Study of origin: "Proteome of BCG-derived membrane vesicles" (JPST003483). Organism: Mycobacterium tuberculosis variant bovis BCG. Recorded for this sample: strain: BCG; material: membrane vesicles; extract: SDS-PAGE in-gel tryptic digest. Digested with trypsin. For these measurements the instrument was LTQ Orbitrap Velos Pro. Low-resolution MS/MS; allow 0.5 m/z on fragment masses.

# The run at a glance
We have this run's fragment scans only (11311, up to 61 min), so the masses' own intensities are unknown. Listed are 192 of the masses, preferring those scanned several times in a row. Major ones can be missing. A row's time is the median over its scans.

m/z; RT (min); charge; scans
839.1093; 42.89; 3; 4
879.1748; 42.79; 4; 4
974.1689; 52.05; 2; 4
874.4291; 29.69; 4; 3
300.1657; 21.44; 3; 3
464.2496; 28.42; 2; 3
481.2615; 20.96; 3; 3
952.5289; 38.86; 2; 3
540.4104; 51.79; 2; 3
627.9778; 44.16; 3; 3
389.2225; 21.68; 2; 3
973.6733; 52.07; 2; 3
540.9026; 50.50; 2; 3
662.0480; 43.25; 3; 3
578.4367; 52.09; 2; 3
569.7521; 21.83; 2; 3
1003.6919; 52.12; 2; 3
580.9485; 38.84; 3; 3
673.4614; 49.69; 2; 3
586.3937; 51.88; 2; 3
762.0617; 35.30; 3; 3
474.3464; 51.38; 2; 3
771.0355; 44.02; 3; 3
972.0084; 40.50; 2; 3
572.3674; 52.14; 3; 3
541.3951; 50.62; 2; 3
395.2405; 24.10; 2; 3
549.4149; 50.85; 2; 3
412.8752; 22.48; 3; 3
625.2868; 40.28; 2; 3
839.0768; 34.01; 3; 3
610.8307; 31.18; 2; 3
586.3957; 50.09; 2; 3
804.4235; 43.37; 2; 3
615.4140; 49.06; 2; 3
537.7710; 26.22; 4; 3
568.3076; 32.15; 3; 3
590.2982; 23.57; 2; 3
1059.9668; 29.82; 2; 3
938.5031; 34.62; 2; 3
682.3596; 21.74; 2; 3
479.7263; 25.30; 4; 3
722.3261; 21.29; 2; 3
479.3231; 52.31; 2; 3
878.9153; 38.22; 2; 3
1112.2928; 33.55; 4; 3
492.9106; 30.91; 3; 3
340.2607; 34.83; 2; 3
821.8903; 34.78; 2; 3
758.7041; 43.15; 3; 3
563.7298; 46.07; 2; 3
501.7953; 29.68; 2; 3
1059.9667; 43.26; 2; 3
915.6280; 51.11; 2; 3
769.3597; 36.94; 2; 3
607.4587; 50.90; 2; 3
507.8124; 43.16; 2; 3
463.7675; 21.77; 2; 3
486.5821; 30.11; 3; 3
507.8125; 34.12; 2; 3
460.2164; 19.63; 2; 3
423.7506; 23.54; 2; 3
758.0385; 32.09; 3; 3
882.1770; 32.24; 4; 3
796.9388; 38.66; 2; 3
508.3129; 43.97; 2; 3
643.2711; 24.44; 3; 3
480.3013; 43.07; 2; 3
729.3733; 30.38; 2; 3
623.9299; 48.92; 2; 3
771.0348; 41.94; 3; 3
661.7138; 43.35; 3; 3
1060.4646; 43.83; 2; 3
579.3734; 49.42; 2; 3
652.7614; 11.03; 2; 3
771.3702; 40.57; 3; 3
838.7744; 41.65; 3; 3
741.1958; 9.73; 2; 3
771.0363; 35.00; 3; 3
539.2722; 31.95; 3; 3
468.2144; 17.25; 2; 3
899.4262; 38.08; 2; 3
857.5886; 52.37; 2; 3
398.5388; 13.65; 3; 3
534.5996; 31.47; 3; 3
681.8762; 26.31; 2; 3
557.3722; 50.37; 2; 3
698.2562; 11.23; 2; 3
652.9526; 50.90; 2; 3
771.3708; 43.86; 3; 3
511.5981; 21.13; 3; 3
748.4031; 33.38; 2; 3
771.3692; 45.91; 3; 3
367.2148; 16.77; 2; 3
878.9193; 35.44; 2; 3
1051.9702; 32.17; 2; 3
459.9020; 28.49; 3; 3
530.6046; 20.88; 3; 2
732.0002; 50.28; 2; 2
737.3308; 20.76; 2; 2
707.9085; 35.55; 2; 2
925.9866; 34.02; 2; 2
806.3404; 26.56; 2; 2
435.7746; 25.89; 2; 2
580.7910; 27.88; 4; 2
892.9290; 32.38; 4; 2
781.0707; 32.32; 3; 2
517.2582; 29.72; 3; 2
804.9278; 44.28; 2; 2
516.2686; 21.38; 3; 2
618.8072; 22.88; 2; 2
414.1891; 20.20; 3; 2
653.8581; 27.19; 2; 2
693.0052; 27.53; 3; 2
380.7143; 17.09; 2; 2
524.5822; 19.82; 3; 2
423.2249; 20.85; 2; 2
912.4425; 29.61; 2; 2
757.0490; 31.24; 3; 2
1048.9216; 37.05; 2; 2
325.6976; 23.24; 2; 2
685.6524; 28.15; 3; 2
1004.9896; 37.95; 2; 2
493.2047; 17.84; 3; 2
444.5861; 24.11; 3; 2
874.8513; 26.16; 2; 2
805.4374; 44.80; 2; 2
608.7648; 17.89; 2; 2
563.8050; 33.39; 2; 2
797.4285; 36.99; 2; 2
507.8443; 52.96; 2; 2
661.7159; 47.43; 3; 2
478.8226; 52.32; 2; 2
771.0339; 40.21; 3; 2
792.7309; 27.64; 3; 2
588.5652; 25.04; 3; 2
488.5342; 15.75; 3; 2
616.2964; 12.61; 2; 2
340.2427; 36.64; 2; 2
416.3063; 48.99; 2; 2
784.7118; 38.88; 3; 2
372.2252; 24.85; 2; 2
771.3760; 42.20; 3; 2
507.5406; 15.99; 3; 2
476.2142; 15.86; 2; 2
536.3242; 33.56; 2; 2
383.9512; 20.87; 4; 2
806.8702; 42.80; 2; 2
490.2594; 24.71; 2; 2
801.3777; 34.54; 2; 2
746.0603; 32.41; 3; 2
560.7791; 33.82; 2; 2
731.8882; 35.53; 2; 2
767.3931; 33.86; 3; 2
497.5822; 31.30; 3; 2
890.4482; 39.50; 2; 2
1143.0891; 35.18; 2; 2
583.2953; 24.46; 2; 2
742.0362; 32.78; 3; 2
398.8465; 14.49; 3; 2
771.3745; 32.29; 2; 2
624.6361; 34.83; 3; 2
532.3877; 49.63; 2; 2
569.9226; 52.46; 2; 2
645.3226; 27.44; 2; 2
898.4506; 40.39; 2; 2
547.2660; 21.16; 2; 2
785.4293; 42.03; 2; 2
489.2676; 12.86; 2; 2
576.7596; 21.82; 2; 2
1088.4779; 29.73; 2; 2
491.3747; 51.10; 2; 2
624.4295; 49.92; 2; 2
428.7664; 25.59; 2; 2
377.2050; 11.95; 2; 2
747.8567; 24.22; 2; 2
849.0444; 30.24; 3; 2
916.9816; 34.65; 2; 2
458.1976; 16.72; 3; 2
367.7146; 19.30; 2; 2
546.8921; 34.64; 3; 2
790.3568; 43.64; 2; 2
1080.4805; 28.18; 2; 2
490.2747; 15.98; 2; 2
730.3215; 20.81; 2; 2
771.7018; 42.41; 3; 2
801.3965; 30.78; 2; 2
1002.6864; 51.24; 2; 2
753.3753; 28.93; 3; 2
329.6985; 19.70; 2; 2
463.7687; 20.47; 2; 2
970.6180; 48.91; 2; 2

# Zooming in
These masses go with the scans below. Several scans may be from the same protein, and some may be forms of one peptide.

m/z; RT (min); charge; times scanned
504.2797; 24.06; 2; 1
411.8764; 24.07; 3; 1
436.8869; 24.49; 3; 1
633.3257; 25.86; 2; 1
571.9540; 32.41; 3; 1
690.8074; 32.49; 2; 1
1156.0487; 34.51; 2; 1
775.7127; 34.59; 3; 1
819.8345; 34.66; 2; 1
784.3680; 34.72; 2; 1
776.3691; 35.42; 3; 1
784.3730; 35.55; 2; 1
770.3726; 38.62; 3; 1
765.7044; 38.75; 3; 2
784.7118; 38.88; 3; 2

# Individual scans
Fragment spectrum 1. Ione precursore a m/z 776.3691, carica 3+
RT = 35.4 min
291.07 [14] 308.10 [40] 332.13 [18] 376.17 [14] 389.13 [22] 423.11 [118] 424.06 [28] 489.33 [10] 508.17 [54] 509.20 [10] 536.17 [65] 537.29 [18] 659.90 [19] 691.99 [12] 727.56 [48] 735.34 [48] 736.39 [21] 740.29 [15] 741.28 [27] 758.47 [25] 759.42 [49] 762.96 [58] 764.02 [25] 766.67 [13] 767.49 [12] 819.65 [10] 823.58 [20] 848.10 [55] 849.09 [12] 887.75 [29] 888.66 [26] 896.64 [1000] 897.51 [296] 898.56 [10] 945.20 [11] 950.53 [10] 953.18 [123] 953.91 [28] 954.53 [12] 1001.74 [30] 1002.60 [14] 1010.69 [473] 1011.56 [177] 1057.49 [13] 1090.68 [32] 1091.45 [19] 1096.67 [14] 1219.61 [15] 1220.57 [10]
Candidates, best first:
* FC(cam)DLPGIM(diox)QHFTIPASAFDK [about even, 40%]
* none of these [about even, 60%]
What each peak is:
735.34 → y7
762.96 → y13++
848.10 → y15++
896.64 → y16++
953.18 → y17++
1010.69 → y18++
1090.68 → y19++
308.10 → b2
423.11 → b3
536.17 → b4
508.17 → a4
424.06 → b3 isotope
537.29 → b4 isotope
736.39 → y7 isotope

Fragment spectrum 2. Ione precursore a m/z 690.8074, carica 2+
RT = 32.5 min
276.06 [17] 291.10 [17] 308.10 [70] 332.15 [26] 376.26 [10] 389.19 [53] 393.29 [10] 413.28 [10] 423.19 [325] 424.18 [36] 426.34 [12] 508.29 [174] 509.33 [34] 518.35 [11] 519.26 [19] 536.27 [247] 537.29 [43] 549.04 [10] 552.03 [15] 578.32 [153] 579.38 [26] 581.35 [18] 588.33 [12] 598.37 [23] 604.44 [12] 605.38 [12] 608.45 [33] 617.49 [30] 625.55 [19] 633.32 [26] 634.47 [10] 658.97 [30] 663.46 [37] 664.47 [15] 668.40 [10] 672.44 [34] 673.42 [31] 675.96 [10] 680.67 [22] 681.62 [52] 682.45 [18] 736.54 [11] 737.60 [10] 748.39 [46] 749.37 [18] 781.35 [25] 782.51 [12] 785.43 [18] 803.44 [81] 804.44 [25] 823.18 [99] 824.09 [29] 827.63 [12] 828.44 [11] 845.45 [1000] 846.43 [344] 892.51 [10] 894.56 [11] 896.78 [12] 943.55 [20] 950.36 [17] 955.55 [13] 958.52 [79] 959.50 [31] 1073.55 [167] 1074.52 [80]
Candidates, best first:
* FC(cam)DLPGIM(ox)QHF [almost certain, 99%]
What each peak is:
578.32 → y4
748.39 → y6
845.45 → y7
958.52 → y8
1073.55 → y9
617.49 → y10++
308.10 → b2
423.19 → b3
536.27 → b4
633.32 → b5
803.44 → b7
672.44 → b6-H2O
508.29 → a4
424.18 → b3 isotope
579.38 → y4 isotope
634.47 → b5 isotope
749.37 → y6 isotope
804.44 → b7 isotope
846.43 → y7 isotope
959.50 → y8 isotope
1074.52 → y9 isotope

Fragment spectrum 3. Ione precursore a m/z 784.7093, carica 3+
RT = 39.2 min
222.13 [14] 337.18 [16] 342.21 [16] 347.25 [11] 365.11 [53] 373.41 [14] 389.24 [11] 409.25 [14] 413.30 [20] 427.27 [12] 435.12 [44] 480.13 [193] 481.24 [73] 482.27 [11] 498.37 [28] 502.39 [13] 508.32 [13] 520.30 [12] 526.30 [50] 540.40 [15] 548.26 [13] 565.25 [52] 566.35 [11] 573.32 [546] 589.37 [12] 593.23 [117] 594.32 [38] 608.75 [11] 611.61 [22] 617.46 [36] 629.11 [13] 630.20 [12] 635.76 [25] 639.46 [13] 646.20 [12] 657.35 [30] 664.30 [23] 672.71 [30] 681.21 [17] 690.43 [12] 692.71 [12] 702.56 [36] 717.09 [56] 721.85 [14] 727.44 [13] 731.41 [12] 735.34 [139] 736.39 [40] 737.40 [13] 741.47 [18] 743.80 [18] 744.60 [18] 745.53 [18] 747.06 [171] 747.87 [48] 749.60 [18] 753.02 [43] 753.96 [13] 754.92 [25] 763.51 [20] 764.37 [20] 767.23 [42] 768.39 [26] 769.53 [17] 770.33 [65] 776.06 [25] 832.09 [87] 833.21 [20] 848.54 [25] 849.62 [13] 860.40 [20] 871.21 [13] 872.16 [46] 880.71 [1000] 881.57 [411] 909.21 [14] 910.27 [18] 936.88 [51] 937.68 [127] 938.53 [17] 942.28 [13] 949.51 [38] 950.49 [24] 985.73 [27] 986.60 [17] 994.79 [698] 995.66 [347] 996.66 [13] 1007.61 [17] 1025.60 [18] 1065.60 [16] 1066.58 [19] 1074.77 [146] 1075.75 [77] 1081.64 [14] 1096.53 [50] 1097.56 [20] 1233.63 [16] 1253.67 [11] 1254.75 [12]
Candidates, best first:
* (cam)-FC(cam)DLPGIMQHFTIPASAFDK [highly likely, 85%]
* none of these [less likely, 15%]
What each peak is:
735.34 → y7
848.54 → y8
949.51 → y9
1096.53 → y10
617.46 → y11++
747.06 → y13++
832.09 → y15++
880.71 → y16++
994.79 → y18++
1074.77 → y19++
365.11 → b2
593.23 → b4
702.56 → b11++
753.02 → b12++
565.25 → a4
480.13 → b3 or y4
594.32 → b4 isotope
736.39 → y7 isotope
849.62 → y8 isotope
950.49 → y9 isotope
1097.56 → y10 isotope

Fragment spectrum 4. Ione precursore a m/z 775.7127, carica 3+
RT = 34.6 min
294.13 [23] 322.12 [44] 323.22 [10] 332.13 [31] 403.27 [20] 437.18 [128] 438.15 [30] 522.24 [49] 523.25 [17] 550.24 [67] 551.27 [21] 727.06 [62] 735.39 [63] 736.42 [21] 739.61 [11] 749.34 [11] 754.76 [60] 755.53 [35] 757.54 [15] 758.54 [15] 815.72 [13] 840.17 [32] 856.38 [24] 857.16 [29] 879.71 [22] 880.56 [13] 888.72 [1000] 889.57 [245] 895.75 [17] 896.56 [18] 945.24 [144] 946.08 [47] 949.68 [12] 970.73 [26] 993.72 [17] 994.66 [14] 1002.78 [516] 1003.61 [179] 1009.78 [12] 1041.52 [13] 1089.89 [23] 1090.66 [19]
Candidates, best first:
* FC(pam)DLPGIM(ox)QHFTIPASAFDK [more likely than not, 70%]
* none of these [less likely, 30%]
What each peak is:
735.39 → y7
754.76 → y13++
840.17 → y15++
888.72 → y16++
945.24 → y17++
1002.78 → y18++
322.12 → b2
437.18 → b3
294.13 → a2
522.24 → a4
438.15 → b3 isotope
736.42 → y7 isotope

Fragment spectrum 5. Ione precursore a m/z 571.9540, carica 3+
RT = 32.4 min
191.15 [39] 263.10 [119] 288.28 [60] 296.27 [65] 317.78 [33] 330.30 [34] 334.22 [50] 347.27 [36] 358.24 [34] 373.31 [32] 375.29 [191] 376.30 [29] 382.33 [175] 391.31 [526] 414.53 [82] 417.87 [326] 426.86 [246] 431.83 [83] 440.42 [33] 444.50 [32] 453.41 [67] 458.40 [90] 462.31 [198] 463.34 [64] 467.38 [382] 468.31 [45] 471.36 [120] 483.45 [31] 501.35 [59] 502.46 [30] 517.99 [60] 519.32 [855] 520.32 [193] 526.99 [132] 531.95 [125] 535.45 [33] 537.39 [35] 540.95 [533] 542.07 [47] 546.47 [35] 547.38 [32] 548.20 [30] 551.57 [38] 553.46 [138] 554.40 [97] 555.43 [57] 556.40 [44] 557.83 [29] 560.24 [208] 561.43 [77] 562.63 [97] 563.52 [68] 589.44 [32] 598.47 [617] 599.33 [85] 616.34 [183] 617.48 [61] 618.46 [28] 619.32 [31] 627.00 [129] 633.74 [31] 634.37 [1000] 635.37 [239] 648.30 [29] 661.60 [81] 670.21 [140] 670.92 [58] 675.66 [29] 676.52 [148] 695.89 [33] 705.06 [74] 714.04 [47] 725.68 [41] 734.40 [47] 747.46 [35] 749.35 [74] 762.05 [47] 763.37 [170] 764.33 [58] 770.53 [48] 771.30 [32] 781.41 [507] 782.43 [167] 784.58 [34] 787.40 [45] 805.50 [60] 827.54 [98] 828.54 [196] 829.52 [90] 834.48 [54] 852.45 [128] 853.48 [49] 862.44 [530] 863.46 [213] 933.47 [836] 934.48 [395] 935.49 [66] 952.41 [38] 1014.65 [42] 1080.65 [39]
Candidates, best first:
* KSVFDDGLAFDGSSIR [almost certain, 99%]
What each peak is:
288.28 → y2
375.29 → y3
519.32 → y5
634.37 → y6
781.41 → y7
391.31 → y7++
852.45 → y8
426.86 → y8++
483.45 → y9++
749.35 → b7
862.44 → b8
431.83 → b8++
933.47 → b9
467.38 → b9++
1080.65 → b10
540.95 → b10++
598.47 → b11++
670.21 → b13++
770.53 → b15++
358.24 → y3-NH3
501.35 → y5-H2O
616.34 → y6-H2O
763.37 → y7-H2O
417.87 → y8-H2O++
458.40 → b9-H2O++
531.95 → b10-H2O++
462.31 → y4 or b4
560.24 → b5-NH3 or y11-H2O++
627.00 → y12++ or b12++
376.30 → y3 isotope
520.32 → y5 isotope
617.48 → y6-H2O isotope
635.37 → y6 isotope
764.33 → y7-H2O isotope
782.43 → y7 isotope
853.48 → y8 isotope
863.46 → b8 isotope
934.48 → b9 isotope

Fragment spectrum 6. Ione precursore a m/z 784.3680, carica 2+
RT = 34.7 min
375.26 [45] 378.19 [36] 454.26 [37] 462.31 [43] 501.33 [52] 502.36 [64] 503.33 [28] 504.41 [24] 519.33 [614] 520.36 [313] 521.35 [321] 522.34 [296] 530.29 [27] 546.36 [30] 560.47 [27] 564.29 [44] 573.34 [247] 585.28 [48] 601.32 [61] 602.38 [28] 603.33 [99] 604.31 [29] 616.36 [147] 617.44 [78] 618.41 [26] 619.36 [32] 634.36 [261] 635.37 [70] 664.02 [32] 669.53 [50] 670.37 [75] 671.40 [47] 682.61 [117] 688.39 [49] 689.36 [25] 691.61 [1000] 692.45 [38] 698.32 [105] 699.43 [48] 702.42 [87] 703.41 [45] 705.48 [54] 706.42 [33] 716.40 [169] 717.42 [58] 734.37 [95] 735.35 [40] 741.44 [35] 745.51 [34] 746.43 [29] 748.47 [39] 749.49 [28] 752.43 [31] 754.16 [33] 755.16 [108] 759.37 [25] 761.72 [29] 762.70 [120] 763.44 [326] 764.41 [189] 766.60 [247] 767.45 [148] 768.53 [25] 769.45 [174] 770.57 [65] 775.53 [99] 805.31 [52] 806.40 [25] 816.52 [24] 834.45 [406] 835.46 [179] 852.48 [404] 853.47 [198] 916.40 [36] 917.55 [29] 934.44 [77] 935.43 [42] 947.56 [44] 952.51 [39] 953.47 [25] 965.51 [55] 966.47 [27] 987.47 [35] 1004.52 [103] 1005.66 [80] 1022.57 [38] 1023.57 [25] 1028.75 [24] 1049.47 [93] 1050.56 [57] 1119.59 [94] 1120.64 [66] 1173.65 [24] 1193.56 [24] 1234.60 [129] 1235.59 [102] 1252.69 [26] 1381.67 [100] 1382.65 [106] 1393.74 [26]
Candidates, best first: unidentified

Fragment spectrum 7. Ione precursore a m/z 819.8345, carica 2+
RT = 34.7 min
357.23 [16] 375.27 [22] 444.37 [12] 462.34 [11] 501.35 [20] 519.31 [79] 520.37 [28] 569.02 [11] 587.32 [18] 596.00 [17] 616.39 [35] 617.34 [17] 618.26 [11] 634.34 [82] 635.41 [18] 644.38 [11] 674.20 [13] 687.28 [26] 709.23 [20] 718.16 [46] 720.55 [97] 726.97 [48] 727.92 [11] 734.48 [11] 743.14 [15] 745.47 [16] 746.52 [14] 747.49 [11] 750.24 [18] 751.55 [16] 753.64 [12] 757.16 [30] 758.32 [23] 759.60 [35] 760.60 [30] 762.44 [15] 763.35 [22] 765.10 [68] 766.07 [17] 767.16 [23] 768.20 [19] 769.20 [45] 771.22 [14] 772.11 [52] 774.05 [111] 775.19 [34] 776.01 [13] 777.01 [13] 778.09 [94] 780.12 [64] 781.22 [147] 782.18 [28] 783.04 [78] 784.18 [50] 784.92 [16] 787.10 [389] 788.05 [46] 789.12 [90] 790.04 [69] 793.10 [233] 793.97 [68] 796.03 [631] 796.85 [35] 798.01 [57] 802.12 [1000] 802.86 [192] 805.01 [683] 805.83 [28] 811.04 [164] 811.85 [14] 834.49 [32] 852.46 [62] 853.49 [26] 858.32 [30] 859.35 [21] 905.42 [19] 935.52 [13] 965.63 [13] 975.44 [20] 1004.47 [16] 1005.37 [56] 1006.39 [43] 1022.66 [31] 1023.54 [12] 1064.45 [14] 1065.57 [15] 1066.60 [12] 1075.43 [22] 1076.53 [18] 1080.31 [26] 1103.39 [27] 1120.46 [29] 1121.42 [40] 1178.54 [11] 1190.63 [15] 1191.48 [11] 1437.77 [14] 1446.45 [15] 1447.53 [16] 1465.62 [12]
Against scan 5, this peptide measures about 75.19 Da lighter. The peaks in common include scan 5's y3, y5, y6, y7 and y8. Shifted by that mass: that scan's b8 to 787.10 (b7 here), b9 to 858.32 (b8 here), b10 to 1005.37 (b9 here).
Candidates, best first:
* SVFDDGLAFDGSSIR plus an iron(III) ion in place of three protons (+52.911 Da), site not determined [highly likely, 90%]
What each peak is:
375.27 → y3
519.31 → y5
634.34 → y6
781.22 → y7
852.46 → y8
1022.66 → y10
726.97 → y13++
787.10 → b7
858.32 → b8
1005.37 → b9
1120.46 → b10
501.35 → y5-H2O
616.39 → y6-H2O
763.35 → y7-H2O
834.49 → y8-H2O
769.20 → b7-H2O
1103.39 → b10-NH3
811.04 → prec-H2O++
520.37 → y5 isotope
635.41 → y6 isotope
782.18 → y7 isotope
788.05 → b7 isotope
853.49 → y8 isotope
859.35 → b8 isotope
1006.39 → b9 isotope
1023.54 → y10 isotope

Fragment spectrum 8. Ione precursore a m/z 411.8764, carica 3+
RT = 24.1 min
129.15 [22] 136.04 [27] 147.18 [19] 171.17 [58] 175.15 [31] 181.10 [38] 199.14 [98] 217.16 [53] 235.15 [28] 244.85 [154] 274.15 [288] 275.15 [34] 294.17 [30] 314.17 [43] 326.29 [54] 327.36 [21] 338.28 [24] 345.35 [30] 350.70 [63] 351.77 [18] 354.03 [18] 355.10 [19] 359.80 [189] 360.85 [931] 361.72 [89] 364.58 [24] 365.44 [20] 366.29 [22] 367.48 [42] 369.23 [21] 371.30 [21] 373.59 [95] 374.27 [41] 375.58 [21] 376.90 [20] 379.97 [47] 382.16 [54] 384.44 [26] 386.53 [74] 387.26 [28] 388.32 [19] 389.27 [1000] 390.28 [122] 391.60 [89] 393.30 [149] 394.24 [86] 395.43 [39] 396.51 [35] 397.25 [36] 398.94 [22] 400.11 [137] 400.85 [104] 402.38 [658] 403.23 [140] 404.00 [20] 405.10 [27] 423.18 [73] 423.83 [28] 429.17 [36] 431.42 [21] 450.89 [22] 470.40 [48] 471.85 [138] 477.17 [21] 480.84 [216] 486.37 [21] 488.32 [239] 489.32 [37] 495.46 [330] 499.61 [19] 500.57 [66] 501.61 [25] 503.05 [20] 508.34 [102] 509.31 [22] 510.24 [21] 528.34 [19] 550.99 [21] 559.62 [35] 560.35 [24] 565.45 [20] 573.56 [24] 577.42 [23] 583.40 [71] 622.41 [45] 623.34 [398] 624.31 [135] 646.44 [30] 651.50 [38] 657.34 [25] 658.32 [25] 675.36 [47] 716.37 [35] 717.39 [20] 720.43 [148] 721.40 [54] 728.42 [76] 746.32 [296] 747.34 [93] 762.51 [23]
Candidates, best first:
* DEKVE(-h2o)YVDVR [more likely than not, 80%]
* DE(-h2o)KVEYVDVR [less likely, 5%]
* none of these [less likely, 15%]
What each peak is (best match):
175.15 → y1
274.15 → y2
389.27 → y3
488.32 → y4
762.51 → y6
495.46 → y8++
583.40 → b5
746.32 → b6
480.84 → b8++
471.85 → b8-H2O++
244.85 → y4++ or b2
373.59 → b6++ or y9+++
136.04 → imm. Y
390.28 → y3 isotope
489.32 → y4 isotope
747.34 → b6 isotope

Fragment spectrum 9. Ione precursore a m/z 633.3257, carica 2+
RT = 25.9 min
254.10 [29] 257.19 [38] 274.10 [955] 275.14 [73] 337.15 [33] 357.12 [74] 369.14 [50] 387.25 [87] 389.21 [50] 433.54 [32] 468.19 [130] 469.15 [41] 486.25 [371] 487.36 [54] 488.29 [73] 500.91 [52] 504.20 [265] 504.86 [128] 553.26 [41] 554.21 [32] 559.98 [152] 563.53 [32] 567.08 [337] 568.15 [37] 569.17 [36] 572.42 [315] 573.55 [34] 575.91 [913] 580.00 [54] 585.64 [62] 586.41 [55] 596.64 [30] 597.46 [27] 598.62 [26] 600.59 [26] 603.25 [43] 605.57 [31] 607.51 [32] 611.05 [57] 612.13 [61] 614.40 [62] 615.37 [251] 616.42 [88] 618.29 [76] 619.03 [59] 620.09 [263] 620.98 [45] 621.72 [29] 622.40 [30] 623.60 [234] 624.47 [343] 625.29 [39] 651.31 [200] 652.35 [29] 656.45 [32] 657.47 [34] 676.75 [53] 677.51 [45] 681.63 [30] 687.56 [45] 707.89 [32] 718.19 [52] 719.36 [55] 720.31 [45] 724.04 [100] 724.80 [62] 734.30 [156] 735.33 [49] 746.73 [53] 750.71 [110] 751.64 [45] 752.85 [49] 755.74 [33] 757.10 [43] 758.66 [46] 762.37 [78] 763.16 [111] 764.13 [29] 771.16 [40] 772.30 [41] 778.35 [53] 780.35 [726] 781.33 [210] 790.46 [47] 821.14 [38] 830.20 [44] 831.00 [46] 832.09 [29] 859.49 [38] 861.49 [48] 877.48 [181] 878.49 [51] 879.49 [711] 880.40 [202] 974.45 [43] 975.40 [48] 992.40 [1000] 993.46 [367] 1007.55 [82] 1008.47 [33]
Candidates, best first: no confident match

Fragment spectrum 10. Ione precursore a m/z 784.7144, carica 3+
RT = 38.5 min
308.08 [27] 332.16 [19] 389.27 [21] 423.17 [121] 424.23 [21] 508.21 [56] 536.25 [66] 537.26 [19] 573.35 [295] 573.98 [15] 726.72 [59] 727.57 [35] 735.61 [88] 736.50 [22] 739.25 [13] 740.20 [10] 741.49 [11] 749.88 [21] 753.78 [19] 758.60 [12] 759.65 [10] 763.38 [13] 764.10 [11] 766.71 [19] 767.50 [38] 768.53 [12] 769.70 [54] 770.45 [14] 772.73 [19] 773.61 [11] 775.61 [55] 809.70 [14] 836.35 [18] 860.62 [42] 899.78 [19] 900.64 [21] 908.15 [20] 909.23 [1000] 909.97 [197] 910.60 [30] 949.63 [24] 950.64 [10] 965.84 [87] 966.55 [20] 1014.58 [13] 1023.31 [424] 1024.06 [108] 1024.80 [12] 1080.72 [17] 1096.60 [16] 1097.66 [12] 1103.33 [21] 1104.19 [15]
Relative to scan 2, the neutral mass is about 971.52 Da heavier. The peaks in common include scan 2's b2, b3 and b4.
Candidates, best first:
* FC(cam)DLPGIMQH(cam)FTIPASAFDK [more likely than not, 70%]
* none of these [less likely, 30%]
What each peak is:
735.61 → y7
949.63 → y9
775.61 → y13++
860.62 → y15++
909.23 → y16++
965.84 → y17++
1023.31 → y18++
308.08 → b2
423.17 → b3
536.25 → b4
508.21 → a4
424.23 → b3 isotope
537.26 → b4 isotope
736.50 → y7 isotope
950.64 → y9 isotope

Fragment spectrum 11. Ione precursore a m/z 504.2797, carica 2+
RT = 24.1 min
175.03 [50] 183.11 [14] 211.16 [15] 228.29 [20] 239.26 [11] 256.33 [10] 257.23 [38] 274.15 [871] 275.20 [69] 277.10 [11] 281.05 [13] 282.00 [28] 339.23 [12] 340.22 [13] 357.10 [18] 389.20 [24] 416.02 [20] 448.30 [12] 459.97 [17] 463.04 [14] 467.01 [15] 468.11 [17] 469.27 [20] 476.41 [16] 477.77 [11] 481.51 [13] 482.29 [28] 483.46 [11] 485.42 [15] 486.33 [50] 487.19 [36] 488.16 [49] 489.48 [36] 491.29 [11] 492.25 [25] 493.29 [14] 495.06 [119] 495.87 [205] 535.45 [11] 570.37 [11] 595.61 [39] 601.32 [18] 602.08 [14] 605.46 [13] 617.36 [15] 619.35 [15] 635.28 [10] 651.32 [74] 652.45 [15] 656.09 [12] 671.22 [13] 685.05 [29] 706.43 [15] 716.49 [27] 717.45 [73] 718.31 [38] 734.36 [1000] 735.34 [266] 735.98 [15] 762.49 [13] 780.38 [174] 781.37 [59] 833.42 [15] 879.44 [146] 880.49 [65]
Candidates, best first:
* KVEYVDVR [almost certain, 99%]
What each peak is:
175.03 → y1
274.15 → y2
389.20 → y3
488.16 → y4
651.32 → y5
780.38 → y6
879.44 → y7
734.36 → b6
257.23 → y2-NH3
717.45 → b6-NH3
492.25 → a4
495.06 → prec-H2O++
652.45 → y5 isotope
718.31 → b6-NH3 isotope
735.34 → b6 isotope
781.37 → y6 isotope
880.49 → y7 isotope

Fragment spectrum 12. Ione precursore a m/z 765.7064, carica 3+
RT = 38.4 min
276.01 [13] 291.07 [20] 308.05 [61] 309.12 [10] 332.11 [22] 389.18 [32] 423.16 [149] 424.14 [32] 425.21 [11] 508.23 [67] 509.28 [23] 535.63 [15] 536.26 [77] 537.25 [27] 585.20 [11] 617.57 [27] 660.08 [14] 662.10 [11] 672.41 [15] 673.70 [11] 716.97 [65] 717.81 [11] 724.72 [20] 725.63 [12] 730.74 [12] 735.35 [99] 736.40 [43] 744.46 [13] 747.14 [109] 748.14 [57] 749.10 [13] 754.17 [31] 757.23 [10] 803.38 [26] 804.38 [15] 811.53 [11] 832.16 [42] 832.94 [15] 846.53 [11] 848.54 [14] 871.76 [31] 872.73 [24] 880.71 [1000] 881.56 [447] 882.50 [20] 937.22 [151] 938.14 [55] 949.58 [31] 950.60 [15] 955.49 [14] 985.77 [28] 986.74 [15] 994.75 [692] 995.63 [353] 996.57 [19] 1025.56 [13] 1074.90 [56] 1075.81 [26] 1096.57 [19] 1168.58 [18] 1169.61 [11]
Relative to scan 3, this peptide measures about 57.01 Da lighter. Shared peaks include that scan's y7, y9, y10, y11++, y13++, y15++, y16++ and y18++. Moved by the same mass: that scan's b2 to 308.05, b4 to 536.26.
Candidates, best first:
* FC(cam)DLPGIMQHFTIPASAFDK [almost certain, 99%]
What each peak is:
735.35 → y7
949.58 → y9
1096.57 → y10
617.57 → y11++
747.14 → y13++
832.16 → y15++
880.71 → y16++
937.22 → y17++
994.75 → y18++
308.05 → b2
423.16 → b3
536.26 → b4
803.38 → b7
508.23 → a4
424.14 → b3 isotope
537.25 → b4 isotope
736.40 → y7 isotope
804.38 → b7 isotope
950.60 → y9 isotope

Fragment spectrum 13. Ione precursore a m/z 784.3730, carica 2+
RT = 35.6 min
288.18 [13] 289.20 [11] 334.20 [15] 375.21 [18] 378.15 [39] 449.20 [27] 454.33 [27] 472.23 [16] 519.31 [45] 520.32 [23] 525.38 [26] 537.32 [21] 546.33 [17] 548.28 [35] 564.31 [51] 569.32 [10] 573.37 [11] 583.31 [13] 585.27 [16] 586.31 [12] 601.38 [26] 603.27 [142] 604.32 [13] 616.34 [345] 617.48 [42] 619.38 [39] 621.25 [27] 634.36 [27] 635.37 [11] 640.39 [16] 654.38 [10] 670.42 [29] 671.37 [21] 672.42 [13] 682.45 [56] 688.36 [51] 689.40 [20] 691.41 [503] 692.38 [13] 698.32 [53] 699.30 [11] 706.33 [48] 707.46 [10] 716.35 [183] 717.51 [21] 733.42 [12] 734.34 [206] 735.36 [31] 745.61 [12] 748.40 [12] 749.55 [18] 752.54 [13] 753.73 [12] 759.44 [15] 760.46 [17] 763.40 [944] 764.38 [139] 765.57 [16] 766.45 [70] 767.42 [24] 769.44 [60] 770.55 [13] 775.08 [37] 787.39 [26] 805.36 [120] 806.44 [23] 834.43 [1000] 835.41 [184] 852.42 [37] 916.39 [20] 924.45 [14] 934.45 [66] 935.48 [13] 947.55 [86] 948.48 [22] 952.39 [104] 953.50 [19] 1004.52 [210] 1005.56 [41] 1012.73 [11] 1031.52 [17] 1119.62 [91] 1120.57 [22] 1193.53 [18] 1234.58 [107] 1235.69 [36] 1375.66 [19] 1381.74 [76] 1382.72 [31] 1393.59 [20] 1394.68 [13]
Candidates, best first:
* SVFDDGLAFD(-h2o)GSSIR [highly likely, 90%]
What each peak is:
519.31 → y5
616.34 → y6
763.40 → y7
834.43 → y8
947.55 → y9
1004.52 → y10
1119.62 → y11
1234.58 → y12
1381.74 → y13
691.41 → y13++
449.20 → b4
564.31 → b5
621.25 → b6
734.34 → b7
805.36 → b8
952.39 → b9
603.27 → b6-H2O
716.35 → b7-H2O
787.39 → b8-H2O
934.45 → b9-H2O
706.33 → a7
604.32 → b6-H2O isotope
617.48 → y6 isotope
717.51 → b7-H2O isotope
735.36 → b7 isotope
764.38 → y7 isotope
806.44 → b8 isotope
835.41 → y8 isotope
935.48 → b9-H2O isotope
948.48 → y9 isotope
953.50 → b9 isotope
1005.56 → y10 isotope
1120.57 → y11 isotope
1235.69 → y12 isotope
1382.72 → y13 isotope

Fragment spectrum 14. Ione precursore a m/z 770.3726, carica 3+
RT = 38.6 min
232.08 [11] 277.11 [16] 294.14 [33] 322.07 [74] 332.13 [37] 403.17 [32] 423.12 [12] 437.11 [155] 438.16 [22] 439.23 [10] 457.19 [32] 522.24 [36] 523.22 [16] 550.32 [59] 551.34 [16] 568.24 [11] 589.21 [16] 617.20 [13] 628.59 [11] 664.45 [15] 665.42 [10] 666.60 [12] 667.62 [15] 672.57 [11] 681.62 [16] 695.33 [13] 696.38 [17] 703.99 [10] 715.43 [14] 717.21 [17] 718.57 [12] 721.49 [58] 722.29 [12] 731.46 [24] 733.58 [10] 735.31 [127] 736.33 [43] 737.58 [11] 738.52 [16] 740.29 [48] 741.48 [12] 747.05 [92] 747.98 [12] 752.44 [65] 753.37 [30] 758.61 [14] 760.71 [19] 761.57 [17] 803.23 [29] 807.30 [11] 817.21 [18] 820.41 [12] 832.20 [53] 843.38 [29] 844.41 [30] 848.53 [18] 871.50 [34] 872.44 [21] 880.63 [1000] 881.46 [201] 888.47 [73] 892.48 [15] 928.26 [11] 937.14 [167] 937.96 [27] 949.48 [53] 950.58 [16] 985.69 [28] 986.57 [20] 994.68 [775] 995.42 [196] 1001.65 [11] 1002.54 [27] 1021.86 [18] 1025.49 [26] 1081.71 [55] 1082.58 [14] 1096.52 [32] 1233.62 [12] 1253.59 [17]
Compared with scan 12, the neutral mass is about 14.00 Da heavier. The peaks in common include that scan's y7, y9, y10, y13++, y16++, y17++ and y18++. Shifted by that mass: that scan's b2 to 322.07, b3 to 437.11.
Candidates, best first:
* FC(pam)DLPGIMQHFTIPASAFDK [more likely than not, 75%]
* none of these [less likely, 25%]
What each peak is:
735.31 → y7
949.48 → y9
1096.52 → y10
747.05 → y13++
803.23 → y14++
880.63 → y16++
937.14 → y17++
994.68 → y18++
1081.71 → y19++
322.07 → b2
437.11 → b3
731.46 → b12++
871.50 → y16-H2O++
294.14 → a2
522.24 → a4
438.16 → b3 isotope
736.33 → y7 isotope
950.58 → y9 isotope

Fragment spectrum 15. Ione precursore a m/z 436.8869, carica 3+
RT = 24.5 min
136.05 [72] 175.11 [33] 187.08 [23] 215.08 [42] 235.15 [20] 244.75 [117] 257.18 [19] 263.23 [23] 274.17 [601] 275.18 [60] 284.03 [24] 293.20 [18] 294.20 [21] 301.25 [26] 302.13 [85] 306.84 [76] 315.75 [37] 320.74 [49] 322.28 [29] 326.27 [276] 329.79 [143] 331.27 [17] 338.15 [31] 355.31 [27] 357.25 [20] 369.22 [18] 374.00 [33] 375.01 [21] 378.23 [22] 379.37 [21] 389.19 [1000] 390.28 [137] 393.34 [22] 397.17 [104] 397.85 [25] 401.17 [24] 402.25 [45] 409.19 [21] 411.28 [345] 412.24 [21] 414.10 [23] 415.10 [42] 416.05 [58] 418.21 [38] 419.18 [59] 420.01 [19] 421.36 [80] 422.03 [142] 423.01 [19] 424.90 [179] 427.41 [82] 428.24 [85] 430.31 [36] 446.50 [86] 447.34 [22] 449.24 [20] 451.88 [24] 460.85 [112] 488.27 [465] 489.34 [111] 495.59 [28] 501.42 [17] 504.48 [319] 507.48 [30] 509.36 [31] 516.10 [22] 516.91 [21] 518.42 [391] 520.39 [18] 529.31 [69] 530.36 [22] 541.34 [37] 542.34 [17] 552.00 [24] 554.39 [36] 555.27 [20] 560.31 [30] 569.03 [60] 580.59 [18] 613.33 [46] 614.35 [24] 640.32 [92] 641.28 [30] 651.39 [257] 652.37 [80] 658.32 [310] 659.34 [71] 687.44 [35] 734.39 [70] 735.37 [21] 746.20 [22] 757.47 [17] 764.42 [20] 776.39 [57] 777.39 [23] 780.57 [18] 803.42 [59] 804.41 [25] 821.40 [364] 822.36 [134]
Compared with scan 11, this peptide measures about 301.09 Da heavier. Recurring here: that scan's y1, y2, y3, y4 and y5.
Candidates, best first:
* (cam)-DEKVEYVDVR [more likely than not, 80%]
* D(cam)EKVEYVDVR [less likely, 5%]
* none of these [less likely, 15%]
What each peak is (best match):
175.11 → y1
274.17 → y2
389.19 → y3
488.27 → y4
244.75 → y4++
651.39 → y5
326.27 → y5++
504.48 → y8++
302.13 → b2
529.31 → b4
658.32 → b5
329.79 → b5++
821.40 → b6
411.28 → b6++
460.85 → b7++
518.42 → b8++
640.32 → b5-H2O
136.05 → imm. Y
390.28 → y3 isotope
489.34 → y4 isotope
530.36 → b4 isotope
652.37 → y5 isotope
659.34 → b5 isotope
822.36 → b6 isotope

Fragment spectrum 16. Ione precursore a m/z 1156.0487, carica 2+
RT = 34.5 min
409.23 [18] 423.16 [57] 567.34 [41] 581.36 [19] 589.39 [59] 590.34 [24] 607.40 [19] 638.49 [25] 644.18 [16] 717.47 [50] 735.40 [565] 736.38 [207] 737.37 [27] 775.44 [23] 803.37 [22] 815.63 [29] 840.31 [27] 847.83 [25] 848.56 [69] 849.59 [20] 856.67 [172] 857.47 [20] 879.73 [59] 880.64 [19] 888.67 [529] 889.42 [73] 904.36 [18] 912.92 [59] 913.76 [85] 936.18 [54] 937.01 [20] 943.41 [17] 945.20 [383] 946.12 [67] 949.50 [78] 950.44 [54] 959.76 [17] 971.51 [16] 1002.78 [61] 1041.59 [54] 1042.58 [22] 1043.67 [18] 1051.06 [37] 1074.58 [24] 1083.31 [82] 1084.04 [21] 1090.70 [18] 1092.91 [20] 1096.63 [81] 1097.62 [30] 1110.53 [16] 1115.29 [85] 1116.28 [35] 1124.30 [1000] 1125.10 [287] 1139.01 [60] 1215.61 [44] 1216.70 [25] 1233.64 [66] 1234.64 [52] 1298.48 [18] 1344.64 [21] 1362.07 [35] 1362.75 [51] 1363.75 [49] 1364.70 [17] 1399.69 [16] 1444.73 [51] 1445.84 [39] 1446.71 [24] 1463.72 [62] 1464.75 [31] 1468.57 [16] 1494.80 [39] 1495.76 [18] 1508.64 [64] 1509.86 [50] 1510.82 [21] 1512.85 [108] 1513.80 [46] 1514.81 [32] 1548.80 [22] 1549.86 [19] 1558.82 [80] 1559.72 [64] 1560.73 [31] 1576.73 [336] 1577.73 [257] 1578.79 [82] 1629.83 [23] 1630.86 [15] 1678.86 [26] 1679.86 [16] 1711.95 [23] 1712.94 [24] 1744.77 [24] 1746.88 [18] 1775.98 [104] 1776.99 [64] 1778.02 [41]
Against scan 12, this peptide measures about 15.99 Da heavier. Shared peaks include scan 12's b3, b7, y7, y9 and y10. Moved by the same mass, divided by the ion's charge: that scan's y16++ to 888.67, y17++ to 945.20.
Candidates, best first:
* FC(cam)DLPGIM(ox)QHFTIPASAFDK [almost certain, 99%]
What each peak is:
409.23 → y3
567.34 → y5
735.40 → y7
848.56 → y8
949.50 → y9
1096.63 → y10
1233.64 → y11
1508.64 → y13
1678.86 → y15
1775.98 → y16
888.67 → y16++
945.20 → y17++
423.16 → b3
803.37 → b7
950.44 → b8
1362.75 → b11
1463.72 → b12
1576.73 → b13
1744.77 → b15
1083.31 → b19++
717.47 → y7-H2O
1558.82 → b13-H2O
775.44 → a7
1548.80 → a13
736.38 → y7 isotope
849.59 → y8 isotope
1097.62 → y10 isotope
1234.64 → y11 isotope
1363.75 → b11 isotope
1464.75 → b12 isotope
1577.73 → b13 isotope
1679.86 → y15 isotope
1776.99 → y16 isotope

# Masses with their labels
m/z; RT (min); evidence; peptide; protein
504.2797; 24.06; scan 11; KVEYVDVR; glnA1
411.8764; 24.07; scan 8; DEKVE(-h2o)YVDVR (site uncertain); glnA1
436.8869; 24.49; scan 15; (cam)-DEKVEYVDVR (site uncertain); glnA1
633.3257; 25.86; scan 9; not assigned; -
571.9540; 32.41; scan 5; KSVFDDGLAFDGSSIR; glnA1
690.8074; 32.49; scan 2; FC(cam)DLPGIM(ox)QHF; glnA1
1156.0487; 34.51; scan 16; FC(cam)DLPGIM(ox)QHFTIPASAFDK; glnA1
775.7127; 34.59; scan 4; FC(pam)DLPGIM(ox)QHFTIPASAFDK (uncertain); glnA1, if the peptide is right
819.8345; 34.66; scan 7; SVFDDGLAFDGSSIR with an iron(III) ion in place of three protons (+52.911 Da); the site is not settled; glnA1
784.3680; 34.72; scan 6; not assigned; -
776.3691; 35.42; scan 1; FC(cam)DLPGIM(diox)QHFTIPASAFDK (only a guess); glnA1, if the peptide is right
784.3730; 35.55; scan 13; SVFDDGLAFD(-h2o)GSSIR; glnA1
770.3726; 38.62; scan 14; FC(pam)DLPGIMQHFTIPASAFDK (uncertain); glnA1, if the peptide is right
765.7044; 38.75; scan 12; FC(cam)DLPGIMQHFTIPASAFDK; glnA1
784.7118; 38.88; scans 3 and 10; (cam)-FC(cam)DLPGIMQHFTIPASAFDK; glnA1

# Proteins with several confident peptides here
- Scans 2, 3, 5, 7, 8, 11, 12, 13, 15 and 16: 6 peptides of Glutamine synthetase (glnA1, P9WN39). These scans cover residues 15-59 of its 478 residues. Scans 1, 4, 10 and 14 may belong here too.